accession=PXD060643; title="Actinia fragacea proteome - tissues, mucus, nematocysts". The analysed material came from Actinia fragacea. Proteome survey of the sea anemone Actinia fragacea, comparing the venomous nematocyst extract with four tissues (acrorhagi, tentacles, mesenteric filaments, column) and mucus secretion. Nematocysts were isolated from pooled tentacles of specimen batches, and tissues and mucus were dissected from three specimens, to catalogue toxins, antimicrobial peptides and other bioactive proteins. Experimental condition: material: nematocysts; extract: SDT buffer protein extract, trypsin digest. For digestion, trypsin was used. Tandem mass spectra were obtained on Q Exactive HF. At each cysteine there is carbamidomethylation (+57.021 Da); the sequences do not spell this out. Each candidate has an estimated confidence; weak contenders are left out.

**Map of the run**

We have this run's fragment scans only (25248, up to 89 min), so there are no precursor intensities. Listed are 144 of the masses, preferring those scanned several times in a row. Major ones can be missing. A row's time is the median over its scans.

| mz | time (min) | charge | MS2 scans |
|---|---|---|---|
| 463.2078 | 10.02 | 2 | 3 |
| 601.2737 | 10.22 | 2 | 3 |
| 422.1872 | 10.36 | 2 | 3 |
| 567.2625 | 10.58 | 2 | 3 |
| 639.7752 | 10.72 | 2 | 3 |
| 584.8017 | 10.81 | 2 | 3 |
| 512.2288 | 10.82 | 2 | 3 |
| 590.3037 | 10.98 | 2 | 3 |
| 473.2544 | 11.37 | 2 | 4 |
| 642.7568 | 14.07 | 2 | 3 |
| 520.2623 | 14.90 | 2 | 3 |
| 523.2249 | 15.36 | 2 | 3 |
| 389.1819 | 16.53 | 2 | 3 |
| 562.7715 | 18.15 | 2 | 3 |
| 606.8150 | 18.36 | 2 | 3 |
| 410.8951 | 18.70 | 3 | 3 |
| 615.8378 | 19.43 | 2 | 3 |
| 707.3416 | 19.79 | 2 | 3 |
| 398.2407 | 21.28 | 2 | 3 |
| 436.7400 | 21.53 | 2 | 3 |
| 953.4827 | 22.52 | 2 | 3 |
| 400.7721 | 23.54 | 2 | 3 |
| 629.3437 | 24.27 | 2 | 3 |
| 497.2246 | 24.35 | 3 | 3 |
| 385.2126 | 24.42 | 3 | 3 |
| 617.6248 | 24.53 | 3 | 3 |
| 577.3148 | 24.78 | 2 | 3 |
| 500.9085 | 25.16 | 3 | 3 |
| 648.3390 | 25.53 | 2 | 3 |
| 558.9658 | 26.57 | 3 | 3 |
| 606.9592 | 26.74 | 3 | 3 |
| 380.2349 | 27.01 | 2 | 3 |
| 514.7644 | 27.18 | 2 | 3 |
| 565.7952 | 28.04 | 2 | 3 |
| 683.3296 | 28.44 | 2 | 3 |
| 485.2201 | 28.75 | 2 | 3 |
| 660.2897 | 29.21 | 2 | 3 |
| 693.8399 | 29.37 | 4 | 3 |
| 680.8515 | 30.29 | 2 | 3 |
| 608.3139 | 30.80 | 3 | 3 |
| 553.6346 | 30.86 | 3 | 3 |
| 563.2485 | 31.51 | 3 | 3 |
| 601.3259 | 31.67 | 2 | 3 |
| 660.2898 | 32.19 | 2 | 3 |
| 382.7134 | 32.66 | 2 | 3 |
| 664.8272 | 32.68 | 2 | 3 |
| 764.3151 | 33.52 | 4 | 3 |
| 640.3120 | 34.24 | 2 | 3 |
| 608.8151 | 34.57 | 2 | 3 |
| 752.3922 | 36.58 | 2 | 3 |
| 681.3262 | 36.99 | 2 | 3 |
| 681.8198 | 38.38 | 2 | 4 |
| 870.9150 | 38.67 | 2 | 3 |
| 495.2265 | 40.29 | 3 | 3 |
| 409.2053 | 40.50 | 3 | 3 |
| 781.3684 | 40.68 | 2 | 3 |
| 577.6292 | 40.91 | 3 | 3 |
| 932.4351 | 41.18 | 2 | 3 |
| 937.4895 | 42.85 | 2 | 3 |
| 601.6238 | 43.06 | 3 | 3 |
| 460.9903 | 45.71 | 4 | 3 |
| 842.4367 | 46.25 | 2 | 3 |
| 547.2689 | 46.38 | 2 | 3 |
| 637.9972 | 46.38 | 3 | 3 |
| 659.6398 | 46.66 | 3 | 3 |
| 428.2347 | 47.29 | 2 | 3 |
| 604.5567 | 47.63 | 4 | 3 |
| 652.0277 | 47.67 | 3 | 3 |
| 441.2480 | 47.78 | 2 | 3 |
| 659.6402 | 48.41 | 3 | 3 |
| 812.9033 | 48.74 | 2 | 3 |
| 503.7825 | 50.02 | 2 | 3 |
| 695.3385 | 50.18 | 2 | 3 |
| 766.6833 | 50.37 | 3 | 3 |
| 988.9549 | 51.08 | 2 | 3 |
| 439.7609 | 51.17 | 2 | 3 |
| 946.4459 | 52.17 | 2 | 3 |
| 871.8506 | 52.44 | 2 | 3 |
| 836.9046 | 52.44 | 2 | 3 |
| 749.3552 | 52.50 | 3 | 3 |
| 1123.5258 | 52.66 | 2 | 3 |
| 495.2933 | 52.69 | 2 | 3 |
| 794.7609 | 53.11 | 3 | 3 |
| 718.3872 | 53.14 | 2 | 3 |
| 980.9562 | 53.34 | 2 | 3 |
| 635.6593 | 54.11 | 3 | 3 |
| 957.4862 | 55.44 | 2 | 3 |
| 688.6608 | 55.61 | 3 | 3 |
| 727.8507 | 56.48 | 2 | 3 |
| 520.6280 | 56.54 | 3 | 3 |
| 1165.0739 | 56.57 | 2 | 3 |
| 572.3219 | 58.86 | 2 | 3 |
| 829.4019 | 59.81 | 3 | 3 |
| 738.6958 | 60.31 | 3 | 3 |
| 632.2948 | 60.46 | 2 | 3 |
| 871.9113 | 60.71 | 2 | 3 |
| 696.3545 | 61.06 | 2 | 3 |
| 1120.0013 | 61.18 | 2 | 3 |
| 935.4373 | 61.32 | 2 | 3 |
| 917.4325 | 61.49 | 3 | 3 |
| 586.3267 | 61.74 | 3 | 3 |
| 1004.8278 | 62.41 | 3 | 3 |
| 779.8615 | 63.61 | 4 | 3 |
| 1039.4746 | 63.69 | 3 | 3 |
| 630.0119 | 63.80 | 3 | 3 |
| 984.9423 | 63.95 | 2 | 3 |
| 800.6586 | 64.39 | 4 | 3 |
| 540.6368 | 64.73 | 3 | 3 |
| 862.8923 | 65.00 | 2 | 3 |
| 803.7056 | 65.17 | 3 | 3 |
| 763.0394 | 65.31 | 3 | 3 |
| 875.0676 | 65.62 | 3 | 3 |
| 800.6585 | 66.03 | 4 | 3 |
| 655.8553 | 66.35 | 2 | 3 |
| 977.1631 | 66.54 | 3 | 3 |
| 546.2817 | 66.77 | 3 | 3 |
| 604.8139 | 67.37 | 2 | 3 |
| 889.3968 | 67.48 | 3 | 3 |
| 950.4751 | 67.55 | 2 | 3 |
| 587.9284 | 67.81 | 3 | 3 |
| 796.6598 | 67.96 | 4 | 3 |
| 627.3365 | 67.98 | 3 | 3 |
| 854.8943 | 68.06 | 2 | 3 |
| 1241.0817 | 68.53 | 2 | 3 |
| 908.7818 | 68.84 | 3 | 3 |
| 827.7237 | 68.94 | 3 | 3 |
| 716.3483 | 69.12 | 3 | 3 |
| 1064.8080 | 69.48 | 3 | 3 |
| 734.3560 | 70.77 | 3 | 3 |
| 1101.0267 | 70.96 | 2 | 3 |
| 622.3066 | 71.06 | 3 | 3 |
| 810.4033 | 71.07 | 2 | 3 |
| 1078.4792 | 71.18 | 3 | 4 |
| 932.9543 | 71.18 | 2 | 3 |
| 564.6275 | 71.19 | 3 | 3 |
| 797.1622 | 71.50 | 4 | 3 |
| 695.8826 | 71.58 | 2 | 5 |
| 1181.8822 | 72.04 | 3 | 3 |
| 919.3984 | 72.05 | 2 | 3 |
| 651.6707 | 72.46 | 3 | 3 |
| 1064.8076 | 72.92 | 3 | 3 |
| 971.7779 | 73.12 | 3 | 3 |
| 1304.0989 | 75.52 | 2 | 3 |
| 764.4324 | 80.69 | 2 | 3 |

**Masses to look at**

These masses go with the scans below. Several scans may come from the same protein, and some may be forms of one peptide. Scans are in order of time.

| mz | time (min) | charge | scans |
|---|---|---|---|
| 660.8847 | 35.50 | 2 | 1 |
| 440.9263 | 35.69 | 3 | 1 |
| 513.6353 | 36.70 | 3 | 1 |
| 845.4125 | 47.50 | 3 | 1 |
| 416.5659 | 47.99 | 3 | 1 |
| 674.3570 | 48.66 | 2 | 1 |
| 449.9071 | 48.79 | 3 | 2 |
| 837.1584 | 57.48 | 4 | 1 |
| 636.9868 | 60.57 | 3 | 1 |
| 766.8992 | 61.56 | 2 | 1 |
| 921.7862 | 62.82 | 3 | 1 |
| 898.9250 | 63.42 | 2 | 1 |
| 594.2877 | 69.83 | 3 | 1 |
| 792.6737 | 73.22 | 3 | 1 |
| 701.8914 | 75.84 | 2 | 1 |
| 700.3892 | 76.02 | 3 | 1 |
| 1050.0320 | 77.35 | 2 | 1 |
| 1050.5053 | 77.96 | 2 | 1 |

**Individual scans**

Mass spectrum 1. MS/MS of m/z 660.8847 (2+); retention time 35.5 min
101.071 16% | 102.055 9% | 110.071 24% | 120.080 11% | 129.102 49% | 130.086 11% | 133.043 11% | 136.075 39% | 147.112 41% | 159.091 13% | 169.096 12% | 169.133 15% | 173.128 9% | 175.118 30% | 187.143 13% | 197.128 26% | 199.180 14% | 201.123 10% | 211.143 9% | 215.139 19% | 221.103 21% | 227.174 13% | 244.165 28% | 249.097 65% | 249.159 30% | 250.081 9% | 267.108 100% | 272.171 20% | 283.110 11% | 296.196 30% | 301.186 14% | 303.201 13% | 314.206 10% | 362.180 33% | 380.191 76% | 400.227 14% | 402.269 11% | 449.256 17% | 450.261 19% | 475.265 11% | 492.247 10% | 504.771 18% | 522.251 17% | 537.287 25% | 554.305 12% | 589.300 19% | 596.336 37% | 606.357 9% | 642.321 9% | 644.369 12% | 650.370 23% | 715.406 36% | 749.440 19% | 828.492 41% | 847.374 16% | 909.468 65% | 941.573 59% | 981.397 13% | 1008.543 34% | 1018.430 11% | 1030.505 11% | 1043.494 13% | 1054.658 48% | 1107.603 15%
What each peak is: immonium Q 101.07 | a(1) 102.06 | immonium H 110.07 | y(1)-H2O 129.10 | y(1)-NH3 130.09 | y(1) 147.11 | int LL-CO 199.18 | int LL 227.17 | b(2)-H2O 249.10 | b(2) 267.11 | y(3) 303.20 | b(3)-H2O 362.18 | b(3) 380.19 | y(4) 402.27 | b(4)-H2O 475.27 | b(5) 606.36 | y(6) 644.37 | y(7) 715.41 | y(8) 828.49 | y(9) 941.57 | y(10) 1054.66
Proposed peptide: EHLLLANQVGVK
Confidence: 0.99

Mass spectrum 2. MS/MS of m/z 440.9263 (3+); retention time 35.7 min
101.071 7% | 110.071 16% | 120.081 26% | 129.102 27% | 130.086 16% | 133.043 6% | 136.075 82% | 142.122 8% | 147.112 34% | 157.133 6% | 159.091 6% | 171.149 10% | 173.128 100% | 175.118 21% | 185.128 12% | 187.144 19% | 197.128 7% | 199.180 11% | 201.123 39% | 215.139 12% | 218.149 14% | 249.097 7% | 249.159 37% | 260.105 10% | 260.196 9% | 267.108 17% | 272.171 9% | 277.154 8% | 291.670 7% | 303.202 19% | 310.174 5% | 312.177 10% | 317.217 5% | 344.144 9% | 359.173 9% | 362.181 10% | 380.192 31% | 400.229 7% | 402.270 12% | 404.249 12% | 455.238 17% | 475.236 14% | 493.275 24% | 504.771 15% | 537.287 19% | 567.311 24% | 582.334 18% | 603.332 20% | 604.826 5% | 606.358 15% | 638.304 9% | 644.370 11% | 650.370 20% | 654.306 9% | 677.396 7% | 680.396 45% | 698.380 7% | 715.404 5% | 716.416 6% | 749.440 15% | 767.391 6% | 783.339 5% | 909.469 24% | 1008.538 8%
Same neutral mass as scan 1, in a different charge state and at about the same time. Shared peaks include scan 1's b(2), b(3), b(5), y(1), y(3), y(4), y(6) and y(7).
What each peak is: immonium Q 101.07 | immonium H 110.07 | y(1)-H2O 129.10 | y(1)-NH3 130.09 | y(1) 147.11 | b(2)-H2O 249.10 | b(2) 267.11 | y(3) 303.20 | b(3)-H2O 362.18 | b(3) 380.19 | y(4) 402.27 | b(4) 493.28 | b(5) 606.36 | y(6) 644.37 | b(6) 677.40 | y(7)-NH3 698.38 | y(7) 715.40
Proposed peptide: EHLLLANQVGVK
Confidence: 0.99
Probably mixed in: LTVVCVIHQPR [z=3] - y(1) 175.12 | b(2) 215.14 | y(2) 272.17 | y(3) 400.23 | y(4) 537.29 | y(5) 650.37 | y(6) 749.44 | y(7) 909.47 | y(8) 1008.54

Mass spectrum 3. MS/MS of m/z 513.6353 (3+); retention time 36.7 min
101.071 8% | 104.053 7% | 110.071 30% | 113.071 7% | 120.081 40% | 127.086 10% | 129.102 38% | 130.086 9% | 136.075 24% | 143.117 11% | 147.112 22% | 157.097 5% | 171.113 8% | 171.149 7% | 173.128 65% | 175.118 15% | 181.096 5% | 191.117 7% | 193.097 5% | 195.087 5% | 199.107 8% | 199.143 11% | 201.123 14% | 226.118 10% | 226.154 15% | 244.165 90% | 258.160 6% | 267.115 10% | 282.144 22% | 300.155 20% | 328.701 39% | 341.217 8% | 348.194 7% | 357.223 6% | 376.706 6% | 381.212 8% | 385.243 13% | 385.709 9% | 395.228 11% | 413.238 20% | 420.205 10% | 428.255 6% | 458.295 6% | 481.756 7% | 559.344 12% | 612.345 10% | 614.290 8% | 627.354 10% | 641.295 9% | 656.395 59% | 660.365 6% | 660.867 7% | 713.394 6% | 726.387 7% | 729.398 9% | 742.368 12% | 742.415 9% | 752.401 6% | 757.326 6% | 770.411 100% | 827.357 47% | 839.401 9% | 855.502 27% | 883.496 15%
What each peak is: y(1)-H2O 129.10 | y(1)-NH3 130.09 | int GI-CO 143.12 | y(1) 147.11 | int GI 171.11 | a(2) 173.13 | int PT-H2O 181.10 | int PT 199.11 | b(2) 201.12 | y(2)-H2O 226.15 | y(2) 244.17 | int PTT-H2O 282.14 | int PTT 300.16 | y(6)++ 328.70 | b(7)-H2O++ 348.19 | b(3) 357.22 | b(8)-H2O++ 376.71 | y(7)++ 385.24 | b(8)++ 385.71 | int IPTT 413.24 | y(4) 458.30 | y(5) 559.34 | b(6) 612.35 | y(6) 656.40 | b(7) 713.39 | a(8) 742.42 | b(8)-H2O 752.40 | b(8) 770.41 | a(9) 855.50 | b(9) 883.50
Proposed peptide: LSRPSATGIPTTIPK
Confidence: 0.99

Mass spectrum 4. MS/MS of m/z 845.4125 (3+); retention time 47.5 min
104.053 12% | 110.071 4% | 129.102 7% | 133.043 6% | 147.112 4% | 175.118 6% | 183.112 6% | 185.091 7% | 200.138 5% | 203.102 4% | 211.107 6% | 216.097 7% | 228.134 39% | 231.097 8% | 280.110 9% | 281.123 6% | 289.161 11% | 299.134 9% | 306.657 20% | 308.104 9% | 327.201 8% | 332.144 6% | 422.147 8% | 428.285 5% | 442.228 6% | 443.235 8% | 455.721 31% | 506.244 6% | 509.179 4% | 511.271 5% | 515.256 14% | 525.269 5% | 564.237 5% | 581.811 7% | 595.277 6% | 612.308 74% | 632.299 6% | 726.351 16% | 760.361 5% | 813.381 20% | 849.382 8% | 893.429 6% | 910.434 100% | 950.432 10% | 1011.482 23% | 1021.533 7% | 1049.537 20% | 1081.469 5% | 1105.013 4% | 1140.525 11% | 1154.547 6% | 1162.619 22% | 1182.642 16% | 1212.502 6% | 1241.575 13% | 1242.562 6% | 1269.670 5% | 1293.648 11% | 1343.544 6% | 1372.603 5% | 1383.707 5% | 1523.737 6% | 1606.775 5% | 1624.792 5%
What each peak is: none made
Proposed peptide: unidentified

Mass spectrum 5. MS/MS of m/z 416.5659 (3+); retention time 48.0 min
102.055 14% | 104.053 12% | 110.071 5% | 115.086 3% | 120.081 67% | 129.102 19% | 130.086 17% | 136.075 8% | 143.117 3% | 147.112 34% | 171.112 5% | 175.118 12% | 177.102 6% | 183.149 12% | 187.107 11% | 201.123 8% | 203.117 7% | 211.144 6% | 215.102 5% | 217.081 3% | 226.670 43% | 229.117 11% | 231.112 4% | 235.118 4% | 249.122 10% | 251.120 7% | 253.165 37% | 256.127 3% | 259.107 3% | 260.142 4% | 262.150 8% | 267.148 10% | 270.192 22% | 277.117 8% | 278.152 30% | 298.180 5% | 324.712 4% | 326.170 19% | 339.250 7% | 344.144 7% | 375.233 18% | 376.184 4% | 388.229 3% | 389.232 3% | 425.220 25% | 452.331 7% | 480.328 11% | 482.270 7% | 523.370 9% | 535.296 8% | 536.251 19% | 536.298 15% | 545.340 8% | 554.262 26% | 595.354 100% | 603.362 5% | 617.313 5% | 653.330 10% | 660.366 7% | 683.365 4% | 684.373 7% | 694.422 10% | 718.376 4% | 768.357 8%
What each peak is: immonium E 102.06 | immonium M 104.05 | immonium F 120.08 | y(1)-H2O 129.10 | y(1)-NH3 130.09 | y(1) 147.11 | b(3)-H2O++ 175.12 | int PI-CO 183.15 | int DV-CO 187.11 | int ID-CO 201.12 | int PI 211.14 | int DV 215.10 | int ID 229.12 | int EF-CO 249.12 | b(2)-NH3 253.17 | int EF-H2O 259.11 | y(2)-H2O 260.14 | b(2) 270.19 | int EF 277.12 | y(2) 278.15 | b(5)++ 298.18 | int PID 326.17 | a(3) 339.25 | int DVE 344.14 | int VEF 376.18 | y(3) 425.22 | a(4) 452.33 | b(4) 480.33 | int RPID 482.27 | y(4)-H2O 536.25 | y(4) 554.26 | b(5) 595.35 | y(5) 653.33 | b(6) 694.42 | y(6) 768.36
Proposed peptide: LRPIDVEFMK
Confidence: 0.99

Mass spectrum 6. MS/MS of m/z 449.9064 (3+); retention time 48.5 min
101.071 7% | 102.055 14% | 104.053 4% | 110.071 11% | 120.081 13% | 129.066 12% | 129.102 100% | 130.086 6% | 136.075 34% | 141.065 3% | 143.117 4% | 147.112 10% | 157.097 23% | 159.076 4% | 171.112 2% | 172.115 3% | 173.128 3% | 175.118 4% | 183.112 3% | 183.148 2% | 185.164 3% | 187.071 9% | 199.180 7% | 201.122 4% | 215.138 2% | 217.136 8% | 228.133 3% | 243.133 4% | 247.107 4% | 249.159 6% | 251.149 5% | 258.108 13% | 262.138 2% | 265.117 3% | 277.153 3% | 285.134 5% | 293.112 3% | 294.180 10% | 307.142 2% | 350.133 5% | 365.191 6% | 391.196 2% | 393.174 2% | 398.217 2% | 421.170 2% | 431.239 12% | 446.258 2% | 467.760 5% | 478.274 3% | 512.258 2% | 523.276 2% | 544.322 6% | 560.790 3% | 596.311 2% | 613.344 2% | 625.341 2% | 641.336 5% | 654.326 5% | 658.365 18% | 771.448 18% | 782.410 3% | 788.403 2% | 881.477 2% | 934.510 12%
What each peak is: int AG-CO 101.07 | immonium E 102.06 | immonium H 110.07 | immonium F 120.08 | int AG 129.07 | a(2) 129.10 | y(1)-NH3 130.09 | immonium Y 136.08 | int VA-CO 143.12 | y(1) 147.11 | b(2) 157.10 | int GE-CO 159.08 | int VA 171.11 | int GE 187.07 | b(3) 228.13 | int LH 251.15 | int AGE 258.11 | int EY-CO 265.12 | y(2)-NH3 277.15 | int HF 285.13 | int EY 293.11 | y(2) 294.18 | int GEY 350.13 | int NLH 365.19 | int YLN 391.20 | int LHF 398.22 | int AGEY 421.17 | y(3) 431.24 | y(7)++ 467.76 | int LNLH 478.27 | int NLHF 512.26 | y(8)-H2O++ 523.28 | y(4) 544.32 | y(9)++ 560.79 | y(10)++ 596.31 | y(5)-NH3 641.34 | y(5) 658.37 | y(6) 771.45 | y(7) 934.51
Proposed peptide: GVAGEYLNLHFK
Confidence: 0.99

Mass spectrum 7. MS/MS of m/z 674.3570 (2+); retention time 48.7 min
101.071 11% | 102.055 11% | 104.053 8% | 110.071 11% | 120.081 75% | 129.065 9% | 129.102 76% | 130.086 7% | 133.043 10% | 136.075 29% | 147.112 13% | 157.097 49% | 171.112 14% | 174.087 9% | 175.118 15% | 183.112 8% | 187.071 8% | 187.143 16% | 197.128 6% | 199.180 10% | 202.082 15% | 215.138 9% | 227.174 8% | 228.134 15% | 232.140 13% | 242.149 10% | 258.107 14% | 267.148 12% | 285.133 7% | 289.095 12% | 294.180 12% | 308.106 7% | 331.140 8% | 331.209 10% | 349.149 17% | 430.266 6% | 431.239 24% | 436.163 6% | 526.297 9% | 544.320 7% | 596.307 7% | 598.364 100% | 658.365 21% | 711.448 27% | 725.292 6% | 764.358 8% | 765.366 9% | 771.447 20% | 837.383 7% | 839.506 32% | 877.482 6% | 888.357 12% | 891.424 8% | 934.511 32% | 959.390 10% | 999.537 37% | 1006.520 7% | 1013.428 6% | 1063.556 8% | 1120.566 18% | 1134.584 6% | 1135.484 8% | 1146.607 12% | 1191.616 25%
The same neutral mass as scan 6, in a different charge state and at about the same time. The peaks in common include that scan's y(1), y(2), y(3), y(4), y(5), y(6), y(7) and y(10)++.
What each peak is: int AG-CO 101.07 | immonium E 102.06 | immonium H 110.07 | immonium F 120.08 | int AG 129.07 | a(2) 129.10 | y(1)-NH3 130.09 | immonium Y 136.08 | y(1) 147.11 | b(2) 157.10 | int VA 171.11 | int GE 187.07 | b(3) 228.13 | int AGE 258.11 | int HF 285.13 | y(2) 294.18 | y(3) 431.24 | y(4) 544.32 | y(10)++ 596.31 | y(5) 658.37 | y(6) 771.45 | y(7) 934.51 | y(8) 1063.56 | y(9) 1120.57 | y(10) 1191.62
Proposed peptide: GVAGEYLNLHFK
Confidence: 0.99

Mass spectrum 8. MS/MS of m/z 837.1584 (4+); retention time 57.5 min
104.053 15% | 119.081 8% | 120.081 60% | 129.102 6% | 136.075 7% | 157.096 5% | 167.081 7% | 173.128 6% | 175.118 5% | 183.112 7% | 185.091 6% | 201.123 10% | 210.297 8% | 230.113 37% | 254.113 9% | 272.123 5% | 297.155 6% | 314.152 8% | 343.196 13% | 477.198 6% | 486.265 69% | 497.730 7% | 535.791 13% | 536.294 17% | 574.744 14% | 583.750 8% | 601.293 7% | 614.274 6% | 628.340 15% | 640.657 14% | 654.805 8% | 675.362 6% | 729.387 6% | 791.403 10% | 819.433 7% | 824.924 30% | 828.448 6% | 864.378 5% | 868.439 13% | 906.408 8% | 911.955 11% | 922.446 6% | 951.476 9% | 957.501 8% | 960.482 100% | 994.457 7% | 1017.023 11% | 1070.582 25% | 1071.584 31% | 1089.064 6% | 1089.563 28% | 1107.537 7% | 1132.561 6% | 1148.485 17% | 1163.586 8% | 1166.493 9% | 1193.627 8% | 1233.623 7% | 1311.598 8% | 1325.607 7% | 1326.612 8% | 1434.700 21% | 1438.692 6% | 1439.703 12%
What each peak is: immonium M 104.05 | immonium F 120.08 | y(1)-H2O 129.10 | immonium Y 136.08 | int PS-CO 157.10 | int PS-H2O 167.08 | int PS 185.09 | b(2) 230.11 | int PSS-H2O 254.11 | int PSS 272.12 | b(3) 343.20 | y(4) 486.27 | y(5) 601.29 | y(18)+++ 640.66 | y(6) 729.39 | y(15)++ 824.92 | y(7) 828.45 | b(7) 864.38 | y(16)++ 868.44 | y(17)++ 911.96 | y(18)-H2O++ 951.48 | y(8) 957.50 | y(18)++ 960.48 | y(19)++ 1017.02 | b(10)-H2O 1148.49 | b(10) 1166.49 | y(10) 1193.63
Proposed peptide: TQLYDENTNSFLPSSPGIGMHVEVKDPNQK
Confidence: 0.99
Probably mixed in: VTMPDGRPENEVIPAQVAETLNK [z=3] - b(2) 201.12 | y(6) 675.36 | y(10) 1070.58 | b(12) 1325.61 | b(13) 1438.69

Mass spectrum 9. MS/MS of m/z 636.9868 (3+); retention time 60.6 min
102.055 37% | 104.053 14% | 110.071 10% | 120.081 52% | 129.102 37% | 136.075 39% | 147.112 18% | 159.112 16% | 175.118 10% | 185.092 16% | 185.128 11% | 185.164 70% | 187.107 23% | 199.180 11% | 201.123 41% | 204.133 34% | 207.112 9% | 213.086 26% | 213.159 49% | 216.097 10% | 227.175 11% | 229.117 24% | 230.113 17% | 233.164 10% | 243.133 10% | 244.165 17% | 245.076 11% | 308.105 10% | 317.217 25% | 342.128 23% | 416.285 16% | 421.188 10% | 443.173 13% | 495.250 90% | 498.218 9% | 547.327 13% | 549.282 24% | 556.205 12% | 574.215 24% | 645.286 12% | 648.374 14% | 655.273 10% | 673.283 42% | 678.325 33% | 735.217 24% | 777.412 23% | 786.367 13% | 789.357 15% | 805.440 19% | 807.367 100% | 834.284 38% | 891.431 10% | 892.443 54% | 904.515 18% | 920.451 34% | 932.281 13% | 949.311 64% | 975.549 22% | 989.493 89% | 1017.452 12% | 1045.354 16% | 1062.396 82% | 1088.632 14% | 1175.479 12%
What each peak is: immonium E 102.06 | immonium M 104.05 | immonium F 120.08 | y(1)-H2O 129.10 | y(1) 147.11 | y(3)++ 159.11 | int PD-CO 185.09 | int VI-CO 185.16 | y(2)-NH3 187.11 | y(2) 204.13 | int PD 213.09 | int VI 213.16 | int IE 243.13 | int DE 245.08 | int CF 308.11 | y(3) 317.22 | int PDE 342.13 | y(4) 416.29 | int CFI 421.19 | int PDET 443.17 | y(9)++ 495.25 | y(5) 547.33 | b(4) 549.28 | int PDETM 574.22 | y(6) 648.37 | int PDETMV 673.28 | b(5) 678.33 | y(7) 777.41 | b(6)-H2O 789.36 | b(6) 807.37 | y(8) 892.44 | b(7) 920.45 | y(9) 989.49
Proposed peptide: KCFIEEIPDETMVIGK
Confidence: 0.99

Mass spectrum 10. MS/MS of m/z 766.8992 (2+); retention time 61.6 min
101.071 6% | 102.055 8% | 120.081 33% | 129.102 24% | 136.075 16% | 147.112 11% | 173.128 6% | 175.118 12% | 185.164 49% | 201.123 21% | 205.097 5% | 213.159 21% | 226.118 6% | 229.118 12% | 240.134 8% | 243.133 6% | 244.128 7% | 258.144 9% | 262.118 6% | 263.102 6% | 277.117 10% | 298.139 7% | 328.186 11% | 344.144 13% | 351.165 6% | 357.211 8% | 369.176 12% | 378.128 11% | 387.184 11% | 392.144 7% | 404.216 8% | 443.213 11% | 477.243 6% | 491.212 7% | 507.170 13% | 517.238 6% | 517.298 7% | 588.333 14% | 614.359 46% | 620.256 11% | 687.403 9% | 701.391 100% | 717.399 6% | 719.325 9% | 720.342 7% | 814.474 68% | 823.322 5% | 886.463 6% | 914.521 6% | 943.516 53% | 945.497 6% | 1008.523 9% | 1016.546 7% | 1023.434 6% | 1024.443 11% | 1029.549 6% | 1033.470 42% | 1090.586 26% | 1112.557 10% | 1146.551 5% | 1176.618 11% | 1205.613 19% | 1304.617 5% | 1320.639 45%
What each peak is: immonium Q 101.07 | immonium E 102.06 | immonium F 120.08 | int IS-CO 173.13 | y(1) 175.12 | a(2) 185.16 | int IS 201.12 | b(2) 213.16 | int LD 229.12 | int EI 243.13 | int DF 263.10 | int FE 277.12 | b(3) 328.19 | int LDD 344.14 | int DDF 378.13 | int DFE 392.14 | b(4) 443.21 | int LDDF 491.21 | int DDFE 507.17 | y(5) 614.36 | y(6) 701.39 | b(6) 719.33 | y(7) 814.47 | y(8) 943.52 | y(9) 1090.59 | y(10) 1205.61 | y(11) 1320.64
Proposed peptide: VLDDFEISPIQTR
Confidence: 0.99

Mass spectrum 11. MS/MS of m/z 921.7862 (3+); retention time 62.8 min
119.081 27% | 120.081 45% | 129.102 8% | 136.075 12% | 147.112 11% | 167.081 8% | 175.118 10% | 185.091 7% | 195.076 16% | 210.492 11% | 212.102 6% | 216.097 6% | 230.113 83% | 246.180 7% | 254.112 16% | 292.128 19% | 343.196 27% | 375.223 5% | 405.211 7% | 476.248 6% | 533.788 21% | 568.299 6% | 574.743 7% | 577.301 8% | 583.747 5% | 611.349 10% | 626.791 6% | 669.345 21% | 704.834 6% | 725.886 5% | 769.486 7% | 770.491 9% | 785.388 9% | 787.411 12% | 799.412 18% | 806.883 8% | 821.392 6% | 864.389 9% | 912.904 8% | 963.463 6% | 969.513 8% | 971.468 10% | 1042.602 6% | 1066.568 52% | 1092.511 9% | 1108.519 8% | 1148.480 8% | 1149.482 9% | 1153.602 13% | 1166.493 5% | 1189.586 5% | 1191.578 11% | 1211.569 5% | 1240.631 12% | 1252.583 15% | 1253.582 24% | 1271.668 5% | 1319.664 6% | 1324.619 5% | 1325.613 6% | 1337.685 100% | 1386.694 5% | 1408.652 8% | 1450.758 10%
Relative to scan 8, the neutral mass is about 582.27 Da lighter. The peaks in common include that scan's b(2), b(3) and b(10). Moved by the same mass, divided by the ion's charge: that scan's y(7) to 246.18 (y(2) here), y(8) to 375.22 (y(3) here), y(10) to 611.35 (y(5) here), y(15)++ to 533.79 (y(10)++ here), y(16)++ to 577.30 (y(11)++ here).
What each peak is: immonium F 120.08 | y(1)-H2O 129.10 | immonium Y 136.08 | y(1) 147.11 | int PS-H2O 167.08 | int PS 185.09 | b(2)-H2O 212.10 | int NT 216.10 | b(2) 230.11 | y(2) 246.18 | b(3) 343.20 | y(3) 375.22 | int QLY 405.21 | y(10)++ 533.79 | y(11)-H2O++ 568.30 | y(11)++ 577.30 | y(5) 611.35 | y(13)++ 669.35 | y(14)++ 725.89 | y(7) 799.41 | y(9) 969.51 | y(10) 1066.57 | b(10)-H2O 1148.48 | b(10)-H2O 13C 1149.48 | y(11) 1153.60 | b(10) 1166.49 | y(12) 1240.63 | y(13)-H2O 1319.66 | y(13) 1337.69 | y(14) 1450.76
Proposed peptide: TQLYDENTNSFLPSSPGIGMHVEVK
Confidence: 0.99

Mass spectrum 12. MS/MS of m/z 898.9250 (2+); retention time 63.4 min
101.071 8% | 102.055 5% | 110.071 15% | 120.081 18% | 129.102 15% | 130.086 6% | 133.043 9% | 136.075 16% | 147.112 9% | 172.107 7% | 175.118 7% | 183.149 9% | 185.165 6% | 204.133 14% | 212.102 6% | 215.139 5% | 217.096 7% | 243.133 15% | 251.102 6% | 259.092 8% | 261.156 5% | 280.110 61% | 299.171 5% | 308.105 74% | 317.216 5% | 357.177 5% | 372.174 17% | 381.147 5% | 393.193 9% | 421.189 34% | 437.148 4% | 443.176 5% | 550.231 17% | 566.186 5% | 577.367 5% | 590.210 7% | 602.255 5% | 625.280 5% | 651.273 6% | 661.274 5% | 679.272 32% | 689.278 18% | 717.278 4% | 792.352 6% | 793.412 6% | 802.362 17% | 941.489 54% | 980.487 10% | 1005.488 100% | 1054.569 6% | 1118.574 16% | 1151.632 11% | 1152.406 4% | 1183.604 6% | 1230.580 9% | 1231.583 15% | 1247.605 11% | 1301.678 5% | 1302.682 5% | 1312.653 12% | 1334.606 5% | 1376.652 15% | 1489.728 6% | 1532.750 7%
Relative to scan 9, the neutral mass is about 112.10 Da lighter. The peaks in common include that scan's y(1), y(2) and y(3).
What each peak is: immonium E 102.06 | immonium F 120.08 | y(1)-H2O 129.10 | y(1)-NH3 130.09 | a(1) 133.04 | y(1) 147.11 | y(2) 204.13 | int IE-CO 215.14 | int IE 243.13 | int EE 259.09 | int FI 261.16 | a(2) 280.11 | b(2) 308.11 | y(3) 317.22 | int IEE 372.17 | a(3) 393.19 | b(3) 421.19 | int PDET 443.18 | b(4) 550.23 | int PDETM[Oxidation] 590.21 | a(5) 651.27 | b(5) 679.27 | int PDETM[Oxidation]V 689.28 | b(6) 792.35 | y(7) 793.41 | y(9)-CH4SO 941.49 | y(9) 1005.49 | y(10)-CH4SO 1054.57 | y(10) 1118.57 | y(11)-NH3 1230.58 | y(11) 1247.61 | y(12)-CH4SO 1312.65 | y(12) 1376.65 | y(13) 1489.73
Proposed peptide: CFIEEIPDETM[Oxidation]VIGK
Confidence: 0.99

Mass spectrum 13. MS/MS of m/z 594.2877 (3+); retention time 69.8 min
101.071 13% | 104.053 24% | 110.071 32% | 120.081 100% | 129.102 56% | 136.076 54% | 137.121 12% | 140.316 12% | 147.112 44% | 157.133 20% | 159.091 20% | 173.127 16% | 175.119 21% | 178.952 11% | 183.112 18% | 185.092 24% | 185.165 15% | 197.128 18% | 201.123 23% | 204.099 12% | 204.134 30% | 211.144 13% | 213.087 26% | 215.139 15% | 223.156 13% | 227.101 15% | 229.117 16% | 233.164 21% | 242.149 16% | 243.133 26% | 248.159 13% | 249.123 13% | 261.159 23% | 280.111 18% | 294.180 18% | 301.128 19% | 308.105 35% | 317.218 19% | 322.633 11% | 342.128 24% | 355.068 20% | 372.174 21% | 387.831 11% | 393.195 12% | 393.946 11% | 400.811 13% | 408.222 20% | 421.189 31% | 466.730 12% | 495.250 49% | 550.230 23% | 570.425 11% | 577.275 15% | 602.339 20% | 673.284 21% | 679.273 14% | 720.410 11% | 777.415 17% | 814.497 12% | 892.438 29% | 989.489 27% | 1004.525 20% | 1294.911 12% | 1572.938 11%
Against scan 12, this peptide measures about 15.99 Da lighter. Recurring here: scan 12's b(2), b(3), b(4), b(5), y(1), y(2) and y(3). Moved by the same mass: scan 12's y(7) to 777.42, y(9) to 989.49.
What each peak is: immonium M 104.05 | immonium F 120.08 | y(1)-H2O 129.10 | y(1) 147.11 | y(2) 204.13 | a(2) 280.11 | b(2) 308.11 | y(3) 317.22 | int PDE 342.13 | int IEE 372.17 | a(3) 393.20 | b(3) 421.19 | y(9)++ 495.25 | b(4) 550.23 | int PDETMV 673.28 | b(5) 679.27 | y(7) 777.42 | y(8) 892.44 | y(9) 989.49
Proposed peptide: CFIEEIPDETMVIGK
Confidence: 0.99

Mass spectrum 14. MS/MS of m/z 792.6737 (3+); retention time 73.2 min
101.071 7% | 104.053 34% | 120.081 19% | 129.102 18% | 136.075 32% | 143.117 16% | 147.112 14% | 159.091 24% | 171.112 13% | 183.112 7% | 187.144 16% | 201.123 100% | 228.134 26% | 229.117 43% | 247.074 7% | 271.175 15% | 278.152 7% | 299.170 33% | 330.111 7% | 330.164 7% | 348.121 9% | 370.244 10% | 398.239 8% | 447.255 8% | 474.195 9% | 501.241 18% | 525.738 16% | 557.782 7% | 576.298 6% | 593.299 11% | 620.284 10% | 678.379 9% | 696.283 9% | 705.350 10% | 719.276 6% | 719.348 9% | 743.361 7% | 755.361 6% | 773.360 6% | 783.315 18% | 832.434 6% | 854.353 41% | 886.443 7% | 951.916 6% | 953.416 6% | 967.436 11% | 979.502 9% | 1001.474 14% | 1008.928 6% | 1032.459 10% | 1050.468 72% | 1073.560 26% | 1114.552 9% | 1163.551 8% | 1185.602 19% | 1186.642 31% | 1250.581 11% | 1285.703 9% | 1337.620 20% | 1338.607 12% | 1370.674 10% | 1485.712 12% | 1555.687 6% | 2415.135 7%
What each peak is: immonium M 104.05 | immonium F 120.08 | y(1)-H2O 129.10 | y(1) 147.11 | a(2) 201.12 | b(2) 229.12 | int MDT-H2O 330.11 | int MDT 348.12 | y(4) 447.26 | y(9)++ 525.74 | y(5) 576.30 | y(6)-H2O 705.35 | y(8) 953.42 | y(18)++ 1008.93 | y(9)-H2O 1032.46 | y(9) 1050.47 | y(10) 1163.55 | y(11) 1250.58 | y(12) 1337.62 | y(14) 1555.69
Proposed peptide: DLMDTMNSMSSLPDDFEGKDK
Confidence: 0.99

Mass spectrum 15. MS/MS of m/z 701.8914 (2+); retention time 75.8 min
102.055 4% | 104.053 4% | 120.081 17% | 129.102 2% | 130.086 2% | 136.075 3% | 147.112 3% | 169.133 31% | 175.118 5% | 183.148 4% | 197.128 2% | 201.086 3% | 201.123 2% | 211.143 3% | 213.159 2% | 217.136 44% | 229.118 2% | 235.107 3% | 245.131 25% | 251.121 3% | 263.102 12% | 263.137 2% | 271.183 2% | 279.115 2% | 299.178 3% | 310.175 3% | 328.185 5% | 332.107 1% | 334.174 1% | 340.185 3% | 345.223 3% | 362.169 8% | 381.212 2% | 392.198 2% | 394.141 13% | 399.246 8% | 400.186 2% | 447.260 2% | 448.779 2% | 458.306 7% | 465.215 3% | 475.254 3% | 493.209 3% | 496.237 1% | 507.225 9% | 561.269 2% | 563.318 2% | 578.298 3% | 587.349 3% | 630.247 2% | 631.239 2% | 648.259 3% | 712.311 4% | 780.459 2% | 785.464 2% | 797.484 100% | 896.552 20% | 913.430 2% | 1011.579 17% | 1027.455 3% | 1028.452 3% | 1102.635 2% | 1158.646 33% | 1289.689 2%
What each peak is: immonium E 102.06 | immonium M 104.05 | immonium F 120.08 | int VP-CO 169.13 | y(1) 175.12 | int PL-CO 183.15 | int VP 197.13 | int PL 211.14 | a(2) 217.14 | int FD-CO 235.11 | b(2) 245.13 | int MF-CO 251.12 | int FD 263.10 | int MF 279.12 | int PLE 340.19 | y(3) 345.22 | int FDV 362.17 | b(3) 392.20 | int MFD 394.14 | y(7)++ 399.25 | y(8)++ 448.78 | y(4) 458.31 | int MFDV 493.21 | b(4) 507.23 | y(5) 587.35 | y(7)-NH3 780.46 | y(7) 797.48 | y(8) 896.55 | y(9) 1011.58 | y(10) 1158.65 | y(11) 1289.69
Proposed peptide: LMFDVPLEIGLR
Confidence: 0.99

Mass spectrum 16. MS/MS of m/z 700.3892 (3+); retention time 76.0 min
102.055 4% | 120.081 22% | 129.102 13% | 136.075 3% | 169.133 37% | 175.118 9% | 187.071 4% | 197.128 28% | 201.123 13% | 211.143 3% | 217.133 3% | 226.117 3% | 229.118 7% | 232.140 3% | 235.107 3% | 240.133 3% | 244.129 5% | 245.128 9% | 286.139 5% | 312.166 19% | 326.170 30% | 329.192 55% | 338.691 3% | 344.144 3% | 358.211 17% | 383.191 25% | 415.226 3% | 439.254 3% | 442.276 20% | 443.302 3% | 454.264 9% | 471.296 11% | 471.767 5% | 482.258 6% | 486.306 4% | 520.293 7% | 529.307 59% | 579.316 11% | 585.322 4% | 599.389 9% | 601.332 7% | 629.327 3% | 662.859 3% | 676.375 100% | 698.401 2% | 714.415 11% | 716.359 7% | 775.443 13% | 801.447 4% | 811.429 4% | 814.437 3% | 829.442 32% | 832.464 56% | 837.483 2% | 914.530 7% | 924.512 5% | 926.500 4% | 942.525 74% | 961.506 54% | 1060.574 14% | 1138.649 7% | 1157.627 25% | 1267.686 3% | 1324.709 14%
What each peak is: immonium E 102.06 | immonium F 120.08 | int PV-CO 169.13 | y(1) 175.12 | int EG 187.07 | int PV 197.13 | a(2) 201.12 | int LP 211.14 | int PF-CO 217.13 | b(2) 229.12 | y(2) 232.14 | int FS 235.11 | int DK 244.13 | int PF 245.13 | int VEG 286.14 | y(3)-NH3 312.17 | int PVE 326.17 | y(3) 329.19 | y(6)++ 338.69 | b(3) 344.14 | int PFL 358.21 | int PVEG 383.19 | b(7)++ 415.23 | int LPVE 439.25 | y(4) 442.28 | int LDKP 454.26 | int PFLL 471.30 | b(8)++ 471.77 | int PVEGV 482.26 | int KPFL 486.31 | b(9)++ 520.29 | y(5) 529.31 | y(11)++ 579.32 | int PVEGVF 629.33 | b(12)++ 662.86 | y(6) 676.38 | b(6) 716.36 | y(7) 775.44 | a(7) 801.45 | b(7)-H2O 811.43 | b(7) 829.44 | y(8) 832.46 | a(8) 914.53 | b(8)-H2O 924.51 | b(8) 942.53 | y(9) 961.51 | y(10) 1060.57 | b(10) 1138.65 | y(11) 1157.63 | b(11) 1267.69 | b(12) 1324.71
Proposed peptide: DLDKPFLLPVEGVFSIPGR
Confidence: 0.99

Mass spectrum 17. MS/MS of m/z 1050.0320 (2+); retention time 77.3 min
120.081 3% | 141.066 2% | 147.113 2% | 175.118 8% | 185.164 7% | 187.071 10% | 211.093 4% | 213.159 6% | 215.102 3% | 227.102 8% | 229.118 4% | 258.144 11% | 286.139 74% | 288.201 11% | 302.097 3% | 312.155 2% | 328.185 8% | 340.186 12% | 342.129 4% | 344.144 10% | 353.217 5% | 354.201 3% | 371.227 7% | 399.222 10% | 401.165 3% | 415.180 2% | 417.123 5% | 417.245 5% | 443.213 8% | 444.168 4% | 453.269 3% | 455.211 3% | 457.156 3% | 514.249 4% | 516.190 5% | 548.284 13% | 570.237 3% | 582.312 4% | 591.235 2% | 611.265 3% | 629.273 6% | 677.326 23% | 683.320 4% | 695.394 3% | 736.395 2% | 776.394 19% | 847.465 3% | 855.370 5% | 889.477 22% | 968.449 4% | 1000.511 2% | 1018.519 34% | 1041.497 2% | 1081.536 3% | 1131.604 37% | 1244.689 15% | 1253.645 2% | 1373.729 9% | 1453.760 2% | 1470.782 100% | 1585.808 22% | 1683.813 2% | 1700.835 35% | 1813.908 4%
What each peak is: y(1) 175.12 | int VI-CO 185.16 | b(2) 187.07 | int VI 213.16 | int DV 215.10 | int PE 227.10 | int ID 229.12 | a(3) 258.14 | b(3) 286.14 | y(2) 288.20 | int DVI 328.19 | int PEL 340.19 | int DPE 342.13 | int IDD 344.14 | a(4) 371.23 | b(4) 399.22 | y(3) 417.25 | int DVID 443.21 | int PELL 453.27 | int DPEL 455.21 | int DDPE 457.16 | b(5) 514.25 | y(4) 548.28 | int PELLE 582.31 | b(6)-H2O 611.27 | b(6) 629.27 | y(5) 677.33 | int PELLEL 695.39 | y(6) 776.39 | b(8) 855.37 | y(7) 889.48 | b(9) 968.45 | y(8)-H2O 1000.51 | y(8) 1018.52 | b(10) 1081.54 | y(9) 1131.60 | y(10) 1244.69 | y(11) 1373.73 | y(12)-NH3 1453.76 | y(12) 1470.78 | y(13) 1585.81 | y(14)-NH3 1683.81 | y(14) 1700.84 | y(15) 1813.91
Proposed peptide: ADVIDDPELLELVEMELR
Confidence: 0.99

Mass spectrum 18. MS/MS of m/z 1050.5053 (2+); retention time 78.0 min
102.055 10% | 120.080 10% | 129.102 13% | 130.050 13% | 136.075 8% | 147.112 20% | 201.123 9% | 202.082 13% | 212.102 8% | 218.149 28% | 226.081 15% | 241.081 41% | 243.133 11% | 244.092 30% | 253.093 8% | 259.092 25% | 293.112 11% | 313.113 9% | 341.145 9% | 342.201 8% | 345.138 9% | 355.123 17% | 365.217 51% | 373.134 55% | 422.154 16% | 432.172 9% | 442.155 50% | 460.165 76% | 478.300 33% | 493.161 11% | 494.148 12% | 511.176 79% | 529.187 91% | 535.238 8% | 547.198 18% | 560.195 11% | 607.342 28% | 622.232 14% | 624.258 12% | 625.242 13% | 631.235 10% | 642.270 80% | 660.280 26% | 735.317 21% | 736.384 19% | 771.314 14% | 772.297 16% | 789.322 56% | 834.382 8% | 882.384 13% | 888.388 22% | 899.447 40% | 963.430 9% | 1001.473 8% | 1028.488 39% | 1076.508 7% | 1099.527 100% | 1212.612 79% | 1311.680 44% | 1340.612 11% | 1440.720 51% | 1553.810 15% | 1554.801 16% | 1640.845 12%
What each peak is: a(1) 102.06 | immonium F 120.08 | y(1)-H2O 129.10 | b(1) 130.05 | immonium Y 136.08 | y(1) 147.11 | y(2)-NH3 201.12 | int NS 202.08 | y(2) 218.15 | int EN-H2O 226.08 | b(2)-H2O 241.08 | int LE 243.13 | int EN 244.09 | b(2) 259.09 | int EY 293.11 | int LEV 342.20 | a(3) 345.14 | b(3)-H2O 355.12 | y(3) 365.22 | b(3) 373.13 | int EYE 422.15 | a(4) 432.17 | b(4)-H2O 442.16 | b(4) 460.17 | y(4) 478.30 | b(5)-H2O 529.19 | int YEEL 535.24 | b(5) 547.20 | y(5) 607.34 | b(6)-H2O 642.27 | b(6) 660.28 | y(6) 736.38 | b(7)-H2O 771.31 | b(7)-NH3 772.30 | b(7) 789.32 | b(8) 888.39 | y(7) 899.45 | b(9) 1001.47 | y(8) 1028.49 | y(9) 1099.53 | y(10) 1212.61 | y(11) 1311.68 | y(12) 1440.72 | y(13) 1553.81 | y(13) 13C 1554.80 | y(14) 1640.85
Proposed peptide: [Acetyl]-SENSSLEVIAEYEELFAK
Confidence: 0.99

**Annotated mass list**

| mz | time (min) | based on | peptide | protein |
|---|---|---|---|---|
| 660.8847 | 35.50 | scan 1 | EHLLLANQVGVK | Elongation factor Tu (A0A6P8JA76) |
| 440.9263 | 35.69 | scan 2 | EHLLLANQVGVK | Elongation factor Tu (A0A6P8JA76) |
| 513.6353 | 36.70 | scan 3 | LSRPSATGIPTTIPK | Neuronal-specific septin-3-like isoform X1 (A0A6P8IKI7) |
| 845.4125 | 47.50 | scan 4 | unknown | - |
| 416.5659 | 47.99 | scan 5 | LRPIDVEFMK | Neuronal-specific septin-3-like isoform X1 (A0A6P8IKI7) |
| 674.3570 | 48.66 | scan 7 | GVAGEYLNLHFK | Uncharacterized protein LOC116287609 (A0A6P8HCB1) |
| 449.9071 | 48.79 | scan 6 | GVAGEYLNLHFK | Uncharacterized protein LOC116287609 (A0A6P8HCB1) |
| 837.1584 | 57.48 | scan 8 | TQLYDENTNSFLPSSPGIGMHVEVKDPNQK | Transmembrane emp24 domain-containing protein 4-like (A0A6P8HAQ9) |
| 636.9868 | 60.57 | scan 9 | KCFIEEIPDETMVIGK | Transmembrane emp24 domain-containing protein 4-like (A0A6P8HAQ9) |
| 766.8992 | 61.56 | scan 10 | VLDDFEISPIQTR | Uncharacterized protein LOC116287609 (A0A6P8HCB1) |
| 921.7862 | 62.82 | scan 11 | TQLYDENTNSFLPSSPGIGMHVEVK | Transmembrane emp24 domain-containing protein 4-like (A0A6P8HAQ9) |
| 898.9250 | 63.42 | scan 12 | CFIEEIPDETM[Oxidation]VIGK | Transmembrane emp24 domain-containing protein 4-like (A0A6P8HAQ9) |
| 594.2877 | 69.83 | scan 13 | CFIEEIPDETMVIGK | Transmembrane emp24 domain-containing protein 4-like (A0A6P8HAQ9) |
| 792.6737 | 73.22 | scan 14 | DLMDTMNSMSSLPDDFEGKDK | Vacuolar protein sorting-associated protein 28 homolog (A0A6P8HBG2) |
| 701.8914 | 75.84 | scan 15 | LMFDVPLEIGLR | Elongation factor Tu (A0A6P8JA76) |
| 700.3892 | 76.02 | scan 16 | DLDKPFLLPVEGVFSIPGR | Elongation factor Tu (A0A6P8JA76) |
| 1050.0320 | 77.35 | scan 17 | ADVIDDPELLELVEMELR | Elongation factor Tu (A0A6P8JA76) |
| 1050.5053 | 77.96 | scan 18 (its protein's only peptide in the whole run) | [Acetyl]-SENSSLEVIAEYEELFAK | RNA guanine-N7 methyltransferase activating subunit-like (A0A6P8HE04) (rests on one peptide) |

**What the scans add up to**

- Scans 1, 2, 15, 16 and 17: 4 peptides of Elongation factor Tu (LOC116308379, A0A6P8JA76, Actinia tenebrosa). These scans cover residues 173-184, 193-210, 263-281 and 420-431 of its 451 residues.
- Scans 3 and 5: 2 peptides of Neuronal-specific septin-3-like isoform X1 (LOC116302183, A0A6P8IKI7, Actinia tenebrosa). These scans cover residues 143-157 and 241-250 of its 406 residues.
- Scans 6, 7 and 10: 2 peptides of Uncharacterized protein LOC116287609 (LOC116287609, A0A6P8HCB1, Actinia tenebrosa). These scans cover residues 369-381 and 602-613 of its 687 residues.
- Scans 8, 9, 11, 12 and 13: 4 peptides of Transmembrane emp24 domain-containing protein 4-like (LOC116287105, A0A6P8HAQ9, Actinia tenebrosa). These scans cover residues 30-45 and 48-77 of its 217 residues.